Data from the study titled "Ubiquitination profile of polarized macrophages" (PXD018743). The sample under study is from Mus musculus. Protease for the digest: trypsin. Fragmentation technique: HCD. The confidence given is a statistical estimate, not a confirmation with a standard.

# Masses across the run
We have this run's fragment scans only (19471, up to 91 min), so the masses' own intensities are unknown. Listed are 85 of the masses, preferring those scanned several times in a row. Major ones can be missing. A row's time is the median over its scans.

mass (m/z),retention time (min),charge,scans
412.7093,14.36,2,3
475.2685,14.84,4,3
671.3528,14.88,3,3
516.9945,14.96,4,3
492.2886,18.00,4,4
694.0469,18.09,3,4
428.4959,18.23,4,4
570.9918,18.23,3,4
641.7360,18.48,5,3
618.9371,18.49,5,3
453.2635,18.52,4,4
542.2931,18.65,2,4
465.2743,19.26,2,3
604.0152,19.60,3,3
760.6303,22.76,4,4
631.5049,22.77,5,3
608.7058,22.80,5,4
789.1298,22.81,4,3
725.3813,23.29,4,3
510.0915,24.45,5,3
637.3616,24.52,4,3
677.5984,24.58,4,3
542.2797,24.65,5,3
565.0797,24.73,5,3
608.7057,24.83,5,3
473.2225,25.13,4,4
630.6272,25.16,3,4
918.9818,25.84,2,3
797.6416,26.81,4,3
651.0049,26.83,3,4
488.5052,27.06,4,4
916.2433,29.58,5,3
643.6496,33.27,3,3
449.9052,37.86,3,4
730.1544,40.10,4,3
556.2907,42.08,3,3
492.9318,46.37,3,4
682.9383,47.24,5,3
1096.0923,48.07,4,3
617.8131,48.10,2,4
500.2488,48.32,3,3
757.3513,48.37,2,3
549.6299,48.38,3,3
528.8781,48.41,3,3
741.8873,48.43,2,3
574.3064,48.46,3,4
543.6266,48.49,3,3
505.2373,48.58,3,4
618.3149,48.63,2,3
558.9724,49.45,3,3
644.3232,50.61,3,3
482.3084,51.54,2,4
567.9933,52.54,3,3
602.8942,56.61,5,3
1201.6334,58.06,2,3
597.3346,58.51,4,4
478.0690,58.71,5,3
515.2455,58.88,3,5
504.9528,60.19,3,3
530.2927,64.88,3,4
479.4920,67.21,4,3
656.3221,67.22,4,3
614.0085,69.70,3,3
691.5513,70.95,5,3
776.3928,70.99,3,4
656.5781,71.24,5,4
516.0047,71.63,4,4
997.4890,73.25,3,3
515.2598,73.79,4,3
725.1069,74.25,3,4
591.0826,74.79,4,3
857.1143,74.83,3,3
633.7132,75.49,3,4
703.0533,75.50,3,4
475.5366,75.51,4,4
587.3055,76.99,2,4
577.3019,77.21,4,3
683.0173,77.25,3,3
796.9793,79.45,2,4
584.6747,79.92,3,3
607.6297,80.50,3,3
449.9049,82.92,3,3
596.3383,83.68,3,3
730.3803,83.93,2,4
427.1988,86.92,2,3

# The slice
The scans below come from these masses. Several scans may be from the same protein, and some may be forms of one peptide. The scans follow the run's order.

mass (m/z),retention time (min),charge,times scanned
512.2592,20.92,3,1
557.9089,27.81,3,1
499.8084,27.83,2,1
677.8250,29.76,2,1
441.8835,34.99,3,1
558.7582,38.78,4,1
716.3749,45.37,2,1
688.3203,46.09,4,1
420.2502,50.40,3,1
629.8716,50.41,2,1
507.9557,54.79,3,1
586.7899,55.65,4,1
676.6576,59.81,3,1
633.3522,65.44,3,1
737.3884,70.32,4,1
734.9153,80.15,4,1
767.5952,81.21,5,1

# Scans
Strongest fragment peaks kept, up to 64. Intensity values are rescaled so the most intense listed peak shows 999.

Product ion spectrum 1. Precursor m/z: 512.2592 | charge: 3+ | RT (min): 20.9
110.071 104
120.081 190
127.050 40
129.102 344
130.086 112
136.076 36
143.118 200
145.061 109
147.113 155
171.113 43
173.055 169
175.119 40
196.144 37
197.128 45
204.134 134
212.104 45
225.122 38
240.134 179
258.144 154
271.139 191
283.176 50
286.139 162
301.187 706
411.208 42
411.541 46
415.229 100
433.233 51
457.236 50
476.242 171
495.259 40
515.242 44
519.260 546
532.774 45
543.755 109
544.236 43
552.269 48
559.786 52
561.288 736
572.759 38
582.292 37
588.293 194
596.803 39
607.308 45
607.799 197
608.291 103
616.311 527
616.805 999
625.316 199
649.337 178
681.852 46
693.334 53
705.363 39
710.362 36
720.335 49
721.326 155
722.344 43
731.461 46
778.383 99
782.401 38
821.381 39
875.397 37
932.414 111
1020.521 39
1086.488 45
Peptide call: DGIQTK[GG]EHPNPGK - 99%
From: E3 ubiquitin-protein ligase DTX3L (Dtx3l, Q3UIR3)
Peak labels: 110.07 (imm H) | 129.10 (y1-18) | 130.09 (y1-17) | 143.12 (int GI-28) | 145.06 (a2) | 147.11 (y1) | 171.11 (int GI) | 173.06 (b2) | 204.13 (y2) | 212.10 (int PN) | 258.14 (a3) | 283.18 (y3-18) | 286.14 (b3) | 301.19 (y3) | 415.23 (y4) | 495.26 (y5-17) | 515.24 (b5) | 561.29 (y9(2+)) | 616.31 (y10-18(2+)) | 616.81 (y10-17(2+)) | 625.32 (y10(2+)) | 649.34 (y6) | 681.85 (y11(2+)) | 710.36 (y12(2+)) | 778.38 (y7) | 1020.52 (y8)

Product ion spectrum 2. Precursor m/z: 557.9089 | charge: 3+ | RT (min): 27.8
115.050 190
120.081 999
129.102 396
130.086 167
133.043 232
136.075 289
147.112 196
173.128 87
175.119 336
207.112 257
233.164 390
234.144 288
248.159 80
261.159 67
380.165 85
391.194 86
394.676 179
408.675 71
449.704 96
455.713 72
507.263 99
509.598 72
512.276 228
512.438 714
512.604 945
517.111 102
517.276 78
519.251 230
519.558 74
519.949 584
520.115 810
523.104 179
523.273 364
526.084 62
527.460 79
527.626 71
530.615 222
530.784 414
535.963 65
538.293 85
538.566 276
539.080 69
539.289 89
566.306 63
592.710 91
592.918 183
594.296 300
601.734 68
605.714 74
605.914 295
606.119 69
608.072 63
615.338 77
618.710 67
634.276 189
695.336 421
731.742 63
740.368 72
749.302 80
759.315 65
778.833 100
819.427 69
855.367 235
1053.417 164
Peptide call: C[Carbamidomethyl]K[GG]HEFC[Carbamidomethyl]TSC[Carbamidomethyl]ISK picked at isotope +1 - 95%
From: E3 ubiquitin-protein ligase DTX3L (Dtx3l, Q3UIR3)
Peak labels: 120.08 (imm F) | 129.10 (y1-18) | 130.09 (y1-17) | 133.04 (a1) | 147.11 (y1) | 234.14 (y2) | 408.68 (b5(2+)) | 695.34 (y6) | 855.37 (y7)

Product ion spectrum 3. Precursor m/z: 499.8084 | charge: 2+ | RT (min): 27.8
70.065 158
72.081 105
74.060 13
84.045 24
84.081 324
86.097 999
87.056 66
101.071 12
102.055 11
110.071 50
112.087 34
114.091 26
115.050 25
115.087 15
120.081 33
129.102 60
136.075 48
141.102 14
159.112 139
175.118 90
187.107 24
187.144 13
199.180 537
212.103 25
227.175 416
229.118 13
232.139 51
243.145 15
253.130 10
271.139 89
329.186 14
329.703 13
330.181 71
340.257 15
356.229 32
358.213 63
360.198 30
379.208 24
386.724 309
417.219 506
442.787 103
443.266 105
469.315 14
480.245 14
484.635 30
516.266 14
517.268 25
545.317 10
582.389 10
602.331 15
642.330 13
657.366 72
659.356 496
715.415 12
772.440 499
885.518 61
Peptide call: LLIK[GG]GQGR - 99%
From: E3 ubiquitin-protein ligase DTX3L (Dtx3l, Q3UIR3)
Peak labels: 84.05 (imm Q-17) | 86.10 (imm L/I) | 101.07 (imm Q) | 112.09 (imm R-17) | 175.12 (y1) | 199.18 (a2) | 227.18 (b2) | 232.14 (y2) | 330.18 (y5(2+)) | 340.26 (b3) | 356.23 (int IK[GG]) | 360.20 (y3) | 386.72 (y6(2+)) | 417.22 (y4) | 443.27 (y7(2+)) | 469.32 (int LIK[GG]) | 582.39 (b4) | 642.33 (y5-17) | 659.36 (y5) | 772.44 (y6) | 885.52 (y7)

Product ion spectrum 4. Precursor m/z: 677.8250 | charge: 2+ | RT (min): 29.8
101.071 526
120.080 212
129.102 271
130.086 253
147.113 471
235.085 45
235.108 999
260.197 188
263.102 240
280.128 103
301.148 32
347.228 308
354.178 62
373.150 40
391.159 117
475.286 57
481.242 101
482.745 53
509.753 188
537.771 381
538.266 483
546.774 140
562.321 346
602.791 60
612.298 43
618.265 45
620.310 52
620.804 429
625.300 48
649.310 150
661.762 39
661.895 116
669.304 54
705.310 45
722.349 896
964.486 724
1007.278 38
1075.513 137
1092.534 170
Peptide call: DFQK[GG]C[Carbamidomethyl]SQSLK - 99%
From: E3 ubiquitin-protein ligase DTX3L (Dtx3l, Q3UIR3)
Peak labels: 101.07 (imm Q) | 120.08 (imm F) | 129.10 (y1-18) | 130.09 (y1-17) | 147.11 (y1) | 235.11 (a2) | 260.20 (y2) | 263.10 (b2) | 347.23 (y3) | 373.15 (b3-18) | 391.16 (b3) | 475.29 (y4) | 482.75 (y7(2+)) | 537.77 (y8-18(2+)) | 538.27 (y8-17(2+)) | 546.77 (y8(2+)) | 562.32 (y5) | 618.27 (int QK[GG]C[Carbamidomethyl]S) | 620.31 (y9(2+)) | 669.30 (precursor-17(2+)) | 722.35 (y6) | 964.49 (y7) | 1075.51 (y8-17) | 1092.53 (y8)

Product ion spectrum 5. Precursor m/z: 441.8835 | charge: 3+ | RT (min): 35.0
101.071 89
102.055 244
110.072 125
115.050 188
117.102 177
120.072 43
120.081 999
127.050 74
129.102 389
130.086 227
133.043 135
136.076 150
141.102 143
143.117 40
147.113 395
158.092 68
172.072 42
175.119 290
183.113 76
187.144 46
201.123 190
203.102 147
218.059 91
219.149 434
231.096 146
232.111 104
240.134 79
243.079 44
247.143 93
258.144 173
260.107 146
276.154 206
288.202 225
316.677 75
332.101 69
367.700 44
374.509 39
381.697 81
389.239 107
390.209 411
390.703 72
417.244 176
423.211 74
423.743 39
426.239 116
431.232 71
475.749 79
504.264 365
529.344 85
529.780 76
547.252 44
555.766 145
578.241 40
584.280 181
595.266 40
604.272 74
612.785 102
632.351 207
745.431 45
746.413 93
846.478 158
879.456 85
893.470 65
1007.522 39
Peptide call: VC[Carbamidomethyl]GNFK[GG]DIEK - 99%
From: E3 ubiquitin-protein ligase DTX3L (Dtx3l, Q3UIR3)
Peak labels: 102.06 (imm E) | 120.08 (imm F) | 129.10 (y1-18) | 130.09 (y1-17) | 133.04 (imm C(cam)) | 147.11 (y1) | 232.11 (a2) | 258.14 (y2-18) | 260.11 (b2) | 276.15 (y2) | 332.10 (int C[Carbamidomethyl]GN) | 389.24 (y3) | 504.26 (y4) | 578.24 (b5) | 604.27 (y9-17(2+)) | 612.79 (y9(2+)) | 746.41 (y5) | 893.47 (y6) | 1007.52 (y7)

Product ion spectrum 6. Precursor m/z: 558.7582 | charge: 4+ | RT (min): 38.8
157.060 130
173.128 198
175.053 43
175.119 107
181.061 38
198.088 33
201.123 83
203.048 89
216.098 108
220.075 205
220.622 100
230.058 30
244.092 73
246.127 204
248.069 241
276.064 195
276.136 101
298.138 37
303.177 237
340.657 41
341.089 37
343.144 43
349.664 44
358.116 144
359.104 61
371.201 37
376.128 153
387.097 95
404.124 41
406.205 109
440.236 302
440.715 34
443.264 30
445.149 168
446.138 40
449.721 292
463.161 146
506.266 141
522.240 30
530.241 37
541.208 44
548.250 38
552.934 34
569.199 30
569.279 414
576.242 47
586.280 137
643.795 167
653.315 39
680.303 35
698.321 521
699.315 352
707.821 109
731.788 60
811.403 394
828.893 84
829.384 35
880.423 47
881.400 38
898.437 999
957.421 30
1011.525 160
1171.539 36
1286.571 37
Peptide call: C[Carbamidomethyl]SQSLK[GG]QDC[Carbamidomethyl]ISLEEHQR - 99%
From: E3 ubiquitin-protein ligase DTX3L (Dtx3l, Q3UIR3)
Peak labels: 173.13 (int SL-28) | 175.12 (y1) | 198.09 (int SQ-18) | 201.12 (int SL) | 216.10 (int SQ) | 220.08 (a2) | 220.62 (y3(2+)) | 230.06 (b2-18) | 244.09 (int QD) | 248.07 (b2) | 276.06 (int DC[Carbamidomethyl]) | 276.14 (y4-18(2+)) | 303.18 (y2) | 340.66 (y5-18(2+)) | 349.66 (y5(2+)) | 358.12 (b3-18) | 359.10 (b3-17) | 371.20 (int K[GG]Q) | 376.13 (b3) | 404.12 (int QDC[Carbamidomethyl]) | 406.21 (y6(2+)) | 440.24 (y3) | 440.72 (y7-18(2+)) | 443.26 (int SLK[GG]) | 445.15 (b4-18) | 446.14 (b4-17) | 449.72 (y7(2+)) | 463.16 (b4) | 506.27 (y8(2+)) | 548.25 (a5) | 552.93 (y12(3+)) | 569.28 (y4) | 576.24 (b5) | 586.28 (y9(2+)) | 643.80 (y10(2+)) | 680.30 (y5-18) | 698.32 (y5) | 699.32 (y11-17(2+)) | 707.82 (y11(2+)) | 811.40 (y6) | 828.89 (y12(2+)) | 880.42 (y7-18) | 881.40 (y7-17) | 898.44 (y7) | 1011.53 (y8) | 1171.54 (y9) | 1286.57 (y10)

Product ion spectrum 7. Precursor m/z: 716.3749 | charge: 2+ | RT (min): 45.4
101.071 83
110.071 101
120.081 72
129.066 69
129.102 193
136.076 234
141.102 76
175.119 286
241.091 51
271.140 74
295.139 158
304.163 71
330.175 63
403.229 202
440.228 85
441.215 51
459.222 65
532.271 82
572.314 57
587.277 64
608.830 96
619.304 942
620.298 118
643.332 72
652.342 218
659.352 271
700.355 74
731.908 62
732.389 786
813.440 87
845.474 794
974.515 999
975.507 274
Peptide call: GASK[GG]EILSEVER - 99%
From: T-complex protein 1 subunit gamma (Cct3, P80318)
Peak labels: 101.07 (a2) | 129.07 (b2) | 175.12 (y1) | 304.16 (y2) | 330.18 (int SK[GG]) | 403.23 (y3) | 440.23 (b4-18) | 441.22 (b4-17) | 459.22 (int SK[GG]E) | 532.27 (y4) | 587.28 (b5) | 608.83 (y9(2+)) | 619.30 (y5) | 643.33 (y10-18(2+)) | 652.34 (y10(2+)) | 700.36 (b6) | 732.39 (y6) | 813.44 (b7) | 845.47 (y7) | 974.52 (y8)

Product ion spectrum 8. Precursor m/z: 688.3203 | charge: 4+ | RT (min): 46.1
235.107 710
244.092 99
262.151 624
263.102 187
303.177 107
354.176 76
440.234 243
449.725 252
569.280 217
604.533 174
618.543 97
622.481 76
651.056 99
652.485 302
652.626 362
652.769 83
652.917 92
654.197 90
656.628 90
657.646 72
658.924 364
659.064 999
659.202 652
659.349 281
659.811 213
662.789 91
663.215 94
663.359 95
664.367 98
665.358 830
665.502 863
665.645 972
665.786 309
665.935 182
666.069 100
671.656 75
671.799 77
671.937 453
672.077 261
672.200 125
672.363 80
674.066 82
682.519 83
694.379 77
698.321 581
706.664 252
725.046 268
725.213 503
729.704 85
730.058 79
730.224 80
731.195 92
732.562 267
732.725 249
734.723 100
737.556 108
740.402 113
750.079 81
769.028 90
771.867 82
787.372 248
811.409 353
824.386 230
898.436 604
Relative to scan 6, the neutral mass is about 518.25 Da heavier. Shared peaks include that scan's y2, y3, y4, y5, y6, y7 and y7(2+).
Peptide call: DFQK[GG]C[Carbamidomethyl]SQSLKQDC[Carbamidomethyl]ISLEEHQR - 95% or DFQKC[Carbamidomethyl]SQSLK[GG]QDC[Carbamidomethyl]ISLEEHQR - 5%
From: E3 ubiquitin-protein ligase DTX3L (Dtx3l, Q3UIR3)
Peak labels for the leading candidate: 235.11 (a2) | 263.10 (b2) | 303.18 (y2) | 440.23 (y3) | 449.73 (y7(2+)) | 569.28 (y4) | 659.81 (b10-18(2+)) | 698.32 (y5) | 706.66 (y17(3+)) | 771.87 (y12(2+)) | 787.37 (y18(3+)) | 811.41 (y6) | 898.44 (y7)

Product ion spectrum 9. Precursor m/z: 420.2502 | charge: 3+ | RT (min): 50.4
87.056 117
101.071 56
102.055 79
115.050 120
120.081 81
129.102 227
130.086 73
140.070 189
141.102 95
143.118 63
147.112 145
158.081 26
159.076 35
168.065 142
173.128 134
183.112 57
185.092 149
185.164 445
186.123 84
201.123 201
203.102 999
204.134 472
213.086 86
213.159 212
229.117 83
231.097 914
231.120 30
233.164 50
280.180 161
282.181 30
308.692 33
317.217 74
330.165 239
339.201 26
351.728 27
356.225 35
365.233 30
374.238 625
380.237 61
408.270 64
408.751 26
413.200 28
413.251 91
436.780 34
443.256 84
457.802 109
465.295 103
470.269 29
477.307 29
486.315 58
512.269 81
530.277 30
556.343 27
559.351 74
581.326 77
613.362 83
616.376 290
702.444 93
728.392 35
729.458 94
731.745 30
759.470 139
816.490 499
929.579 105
Peptide call: TEVLSLK[GG]GLGK - 99%
From: E3 ubiquitin-protein ligase DTX3L (Dtx3l, Q3UIR3)
Peak labels: 102.06 (imm E) | 129.10 (y1-18) | 130.09 (y1-17) | 147.11 (y1) | 173.13 (int LS-28) | 183.11 (int LS-18) | 185.16 (int VL-28) | 186.12 (y2-18) | 201.12 (int LS) | 203.10 (a2) | 204.13 (y2) | 213.09 (b2-18) | 213.16 (int VL) | 229.12 (int EV) | 231.10 (b2) | 308.69 (y5(2+)) | 317.22 (y3) | 330.17 (b3) | 365.23 (y6(2+)) | 374.24 (y4) | 408.75 (y7(2+)) | 413.25 (int LK[GG]G) | 465.30 (y8(2+)) | 470.27 (int K[GG]GLG) | 512.27 (b5-18) | 530.28 (b5) | 556.34 (int LSLK[GG]) | 616.38 (y5) | 729.46 (y6) | 816.49 (y7) | 929.58 (y8)

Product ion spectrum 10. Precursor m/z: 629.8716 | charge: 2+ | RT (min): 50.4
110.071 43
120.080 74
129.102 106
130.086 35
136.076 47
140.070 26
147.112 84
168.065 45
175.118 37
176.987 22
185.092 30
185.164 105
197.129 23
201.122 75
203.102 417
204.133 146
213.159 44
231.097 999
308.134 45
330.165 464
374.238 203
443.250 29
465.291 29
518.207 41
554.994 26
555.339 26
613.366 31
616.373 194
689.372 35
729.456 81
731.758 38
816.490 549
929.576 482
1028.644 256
Same neutral mass as scan 9, at another charge and at about the same time. The peaks in common include scan 9's y1, y2, y4, y5, y6, y7, y8 and y8(2+).
Peptide call: TEVLSLK[GG]GLGK - 99%
From: E3 ubiquitin-protein ligase DTX3L (Dtx3l, Q3UIR3)
Peak labels: 129.10 (y1-18) | 130.09 (y1-17) | 147.11 (y1) | 185.16 (int VL-28) | 201.12 (int LS) | 203.10 (a2) | 204.13 (y2) | 213.16 (int VL) | 231.10 (b2) | 330.17 (b3) | 374.24 (y4) | 443.25 (b4) | 465.29 (y8(2+)) | 616.37 (y5) | 729.46 (y6) | 816.49 (y7) | 929.58 (y8) | 1028.64 (y9)

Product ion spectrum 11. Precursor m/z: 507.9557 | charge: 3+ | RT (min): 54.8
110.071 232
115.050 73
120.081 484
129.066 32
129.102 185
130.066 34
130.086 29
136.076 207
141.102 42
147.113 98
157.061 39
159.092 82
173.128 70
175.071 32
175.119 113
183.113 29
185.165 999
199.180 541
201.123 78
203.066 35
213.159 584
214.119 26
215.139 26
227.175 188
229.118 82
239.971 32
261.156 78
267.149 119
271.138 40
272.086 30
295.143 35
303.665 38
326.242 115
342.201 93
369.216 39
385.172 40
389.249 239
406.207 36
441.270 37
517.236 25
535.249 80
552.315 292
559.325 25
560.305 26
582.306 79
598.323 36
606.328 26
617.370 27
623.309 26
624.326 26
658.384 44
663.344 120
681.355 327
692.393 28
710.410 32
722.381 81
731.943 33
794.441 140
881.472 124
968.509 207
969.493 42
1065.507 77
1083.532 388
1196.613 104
Peptide call: IVLLDSSLEYK[GG]K - 99%
From: T-complex protein 1 subunit gamma (Cct3, P80318)
Peak labels: 129.10 (y1-18) | 130.09 (y1-17) | 136.08 (imm Y) | 147.11 (y1) | 157.06 (int SS-18) | 173.13 (int SL-28) | 175.07 (int SS) | 183.11 (int SL-18) | 185.17 (a2) | 199.18 (int LL-28) | 201.12 (int SL) | 203.07 (int DS) | 213.16 (b2) | 227.18 (int LL) | 229.12 (int LD) | 326.24 (b3) | 342.20 (int LLD) | 389.25 (y2) | 406.21 (int YK[GG]) | 441.27 (int VLLD) | 535.25 (int EYK[GG]) | 552.32 (y3) | 663.34 (y4-18) | 681.36 (y4) | 710.41 (b7-18) | 794.44 (y5) | 881.47 (y6) | 968.51 (y7) | 1083.53 (y8) | 1196.61 (y9)

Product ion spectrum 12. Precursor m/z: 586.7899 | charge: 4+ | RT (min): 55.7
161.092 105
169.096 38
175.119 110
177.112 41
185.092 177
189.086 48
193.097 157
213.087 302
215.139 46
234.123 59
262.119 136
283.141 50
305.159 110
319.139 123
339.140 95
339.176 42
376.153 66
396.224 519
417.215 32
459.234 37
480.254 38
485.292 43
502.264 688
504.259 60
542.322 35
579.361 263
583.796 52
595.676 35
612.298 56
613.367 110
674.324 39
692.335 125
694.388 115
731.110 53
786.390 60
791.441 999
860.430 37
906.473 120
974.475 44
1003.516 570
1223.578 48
Peptide call: TSK[GG]FGGPANFGYPDPDYLKR - 99%
From: E3 ubiquitin-protein ligase DTX3L (Dtx3l, Q3UIR3)
Peak labels: 161.09 (a2) | 169.10 (int PA) | 175.12 (y1) | 185.09 (int PD-28) | 189.09 (b2) | 213.09 (int PD) | 234.12 (int NF-28) | 262.12 (int NF) | 283.14 (int PAN) | 319.14 (int NFG) | 376.15 (int YPD) | 396.22 (y6(2+)) | 502.26 (y8(2+)) | 504.26 (int K[GG]FGG) | 579.36 (y4) | 583.80 (y9(2+)) | 674.32 (b6-18) | 692.34 (b6) | 694.39 (y5) | 791.44 (y6) | 860.43 (b8) | 906.47 (y7) | 974.48 (b9) | 1003.52 (y8)

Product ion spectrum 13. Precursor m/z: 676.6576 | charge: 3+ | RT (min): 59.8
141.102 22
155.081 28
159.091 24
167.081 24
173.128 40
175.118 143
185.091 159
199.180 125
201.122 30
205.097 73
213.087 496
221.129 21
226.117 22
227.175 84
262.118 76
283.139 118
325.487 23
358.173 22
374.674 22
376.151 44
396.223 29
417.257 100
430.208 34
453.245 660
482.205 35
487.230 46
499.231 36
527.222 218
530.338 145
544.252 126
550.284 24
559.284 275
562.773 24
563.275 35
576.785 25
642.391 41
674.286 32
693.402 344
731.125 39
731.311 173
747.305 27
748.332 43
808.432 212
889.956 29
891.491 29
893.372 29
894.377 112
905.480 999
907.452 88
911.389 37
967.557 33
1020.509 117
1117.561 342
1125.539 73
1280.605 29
Peptide call: FGGPANFGYPDPDYLK[GG]R - 99%
From: E3 ubiquitin-protein ligase DTX3L (Dtx3l, Q3UIR3)
Peak labels: 155.08 (int GP) | 175.12 (y1) | 185.09 (int PD-28) | 205.10 (b2) | 213.09 (int PD) | 226.12 (int GPA) | 262.12 (b3) | 283.14 (int PAN) | 376.15 (int YPD) | 417.26 (y2) | 430.21 (b5) | 453.25 (y6(2+)) | 482.21 (int NFGY) | 487.23 (int PANFG) | 527.22 (b6-17) | 530.34 (y3) | 544.25 (b6) | 550.28 (y8-18(2+)) | 559.28 (y8(2+)) | 674.29 (b7-17) | 693.40 (y4) | 731.31 (b8-17) | 748.33 (b8) | 808.43 (y5) | 894.38 (b9-17) | 905.48 (y6) | 1020.51 (y7) | 1117.56 (y8)

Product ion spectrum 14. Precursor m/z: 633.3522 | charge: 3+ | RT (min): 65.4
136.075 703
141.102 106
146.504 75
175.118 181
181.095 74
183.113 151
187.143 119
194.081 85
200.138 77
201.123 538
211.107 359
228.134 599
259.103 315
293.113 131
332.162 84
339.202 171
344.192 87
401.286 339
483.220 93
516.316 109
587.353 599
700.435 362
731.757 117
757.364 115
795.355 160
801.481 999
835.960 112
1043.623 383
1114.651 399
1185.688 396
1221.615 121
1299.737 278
Peptide call: VQSGNINAAK[GG]TIADIIR - 99%
From: T-complex protein 1 subunit gamma (Cct3, P80318)
Peak labels: 175.12 (y1) | 200.14 (a2) | 211.11 (b2-17) | 228.13 (b2) | 259.10 (int SGN) | 344.19 (int K[GG]T) | 401.29 (y3) | 516.32 (y4) | 587.35 (y5) | 700.44 (y6) | 801.48 (y7) | 835.96 (y15(2+)) | 1043.62 (y8) | 1114.65 (y9) | 1185.69 (y10) | 1299.74 (y11)

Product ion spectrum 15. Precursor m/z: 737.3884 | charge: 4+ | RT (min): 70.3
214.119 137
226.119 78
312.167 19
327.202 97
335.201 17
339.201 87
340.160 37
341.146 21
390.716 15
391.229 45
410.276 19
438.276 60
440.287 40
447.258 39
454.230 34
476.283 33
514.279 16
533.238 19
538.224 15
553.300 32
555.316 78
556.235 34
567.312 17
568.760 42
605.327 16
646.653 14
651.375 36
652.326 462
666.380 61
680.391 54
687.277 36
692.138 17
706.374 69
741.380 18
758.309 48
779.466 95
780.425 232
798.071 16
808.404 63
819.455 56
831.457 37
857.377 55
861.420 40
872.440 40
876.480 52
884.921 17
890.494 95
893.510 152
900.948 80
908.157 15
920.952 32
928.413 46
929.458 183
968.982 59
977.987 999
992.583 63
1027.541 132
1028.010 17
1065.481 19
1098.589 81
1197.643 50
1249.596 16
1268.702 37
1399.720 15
Peptide call: NVLLDPQLVPGGGASEMAVAHALTEK[GG]SK - 99%
From: T-complex protein 1 subunit gamma (Cct3, P80318)
Peak labels: 214.12 (b2) | 226.12 (int PQ) | 327.20 (b3) | 339.20 (int PQL) | 340.16 (int PGGGA) | 341.15 (int DPQ) | 440.29 (b4) | 454.23 (int LDPQ) | 476.28 (y3) | 514.28 (y8(2+)) | 555.32 (b5) | 605.33 (y4) | 652.33 (y19(3+)) | 706.37 (y5) | 780.43 (b7) | 798.07 (y23(3+)) | 808.40 (y14(2+)) | 819.46 (y6) | 872.44 (y16(2+)) | 876.48 (b8-17) | 890.49 (y7) | 893.51 (b8) | 900.95 (y17(2+)) | 920.95 (y18-17(2+)) | 929.46 (y18(2+)) | 968.98 (y19-18(2+)) | 977.99 (y19(2+)) | 992.58 (b9) | 1027.54 (y8) | 1098.59 (y9) | 1197.64 (y10) | 1268.70 (y11) | 1399.72 (y12)

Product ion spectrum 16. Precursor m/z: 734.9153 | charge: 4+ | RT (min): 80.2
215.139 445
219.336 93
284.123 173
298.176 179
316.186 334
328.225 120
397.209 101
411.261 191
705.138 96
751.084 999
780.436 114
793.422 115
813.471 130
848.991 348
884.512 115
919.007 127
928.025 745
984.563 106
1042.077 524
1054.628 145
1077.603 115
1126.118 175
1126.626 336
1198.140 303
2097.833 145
Peptide call: TLTLLGSPADISAATEK[GG]VSQGLGLRPVK - 90%
From: E3 ubiquitin-protein ligase DTX3L (Dtx3l, Q3UIR3)
Peak labels: 215.14 (b2) | 284.12 (int PAD) | 298.18 (b3-18) | 316.19 (b3) | 328.23 (int LTL) | 397.21 (int PADI) | 411.26 (b4-18) | 751.08 (y21(3+)) | 813.47 (y14(2+)) | 848.99 (y15(2+)) | 884.51 (y16(2+)) | 919.01 (y17-18(2+)) | 928.03 (y17(2+)) | 984.56 (y18(2+)) | 1042.08 (y19(2+)) | 1054.63 (y10) | 1077.60 (y20(2+)) | 1126.12 (y21(2+)) | 1126.63 (y21(2+) isotope) | 1198.14 (y23(2+))

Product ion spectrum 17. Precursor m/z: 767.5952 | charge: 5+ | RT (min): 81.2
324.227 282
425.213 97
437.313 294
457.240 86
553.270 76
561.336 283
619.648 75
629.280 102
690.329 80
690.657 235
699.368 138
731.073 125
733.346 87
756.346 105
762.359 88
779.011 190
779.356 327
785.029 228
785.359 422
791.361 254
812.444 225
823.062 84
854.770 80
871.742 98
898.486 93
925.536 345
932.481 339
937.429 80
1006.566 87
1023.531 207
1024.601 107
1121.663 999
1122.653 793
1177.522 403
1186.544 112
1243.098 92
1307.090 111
Peptide call: C[Carbamidomethyl]APQK[GG]HTPPDVEREPPDQSSIQVPVLLLEYFK picked at isotope +2 - 90%
From: E3 ubiquitin-protein ligase DTX3L (Dtx3l, Q3UIR3)
Peak labels: 457.24 (y3) | 561.34 (y9(2+)) | 690.33 (b17(3+)) | 699.37 (y5) | 812.44 (y6) | 925.54 (y7) | 937.43 (b7) | 1024.60 (y8) | 1121.66 (y9) | 1177.52 (b20-17(2+))

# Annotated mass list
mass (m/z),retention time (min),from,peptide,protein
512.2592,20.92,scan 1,DGIQTK[GG]EHPNPGK,Dtx3l
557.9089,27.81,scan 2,C[Carbamidomethyl]K[GG]HEFC[Carbamidomethyl]TSC[Carbamidomethyl]ISK picked at isotope +1,Dtx3l
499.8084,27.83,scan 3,LLIK[GG]GQGR,Dtx3l
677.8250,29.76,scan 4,DFQK[GG]C[Carbamidomethyl]SQSLK,Dtx3l
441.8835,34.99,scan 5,VC[Carbamidomethyl]GNFK[GG]DIEK,Dtx3l
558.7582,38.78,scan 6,C[Carbamidomethyl]SQSLK[GG]QDC[Carbamidomethyl]ISLEEHQR,Dtx3l
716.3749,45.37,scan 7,GASK[GG]EILSEVER,Cct3
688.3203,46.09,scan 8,DFQK[GG]C[Carbamidomethyl]SQSLKQDC[Carbamidomethyl]ISLEEHQR (site uncertain),Dtx3l
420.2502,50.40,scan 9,TEVLSLK[GG]GLGK,Dtx3l
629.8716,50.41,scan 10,TEVLSLK[GG]GLGK,Dtx3l
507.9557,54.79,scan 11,IVLLDSSLEYK[GG]K,Cct3
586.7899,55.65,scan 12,TSK[GG]FGGPANFGYPDPDYLKR,Dtx3l
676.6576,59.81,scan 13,FGGPANFGYPDPDYLK[GG]R,Dtx3l
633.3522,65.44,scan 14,VQSGNINAAK[GG]TIADIIR,Cct3
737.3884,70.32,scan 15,NVLLDPQLVPGGGASEMAVAHALTEK[GG]SK,Cct3
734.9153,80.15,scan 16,TLTLLGSPADISAATEK[GG]VSQGLGLRPVK,Dtx3l
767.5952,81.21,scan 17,C[Carbamidomethyl]APQK[GG]HTPPDVEREPPDQSSIQVPVLLLEYFK picked at isotope +2,Dtx3l

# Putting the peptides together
- Scans 1, 2, 3, 4, 5, 6, 8, 9, 10, 12, 13, 16 and 17: 12 peptides of E3 ubiquitin-protein ligase DTX3L (Dtx3l, Q3UIR3). These scans cover residues 187-196, 221-252, 302-322, 337-372, 454-464, 585-596, 649-661 and 718-737 of its 748 residues.
- Scans 7, 11, 14 and 15: 4 peptides of T-complex protein 1 subunit gamma (Cct3, P80318). These scans cover residues 22-38, 238-249, 378-389 and 400-427 of its 545 residues.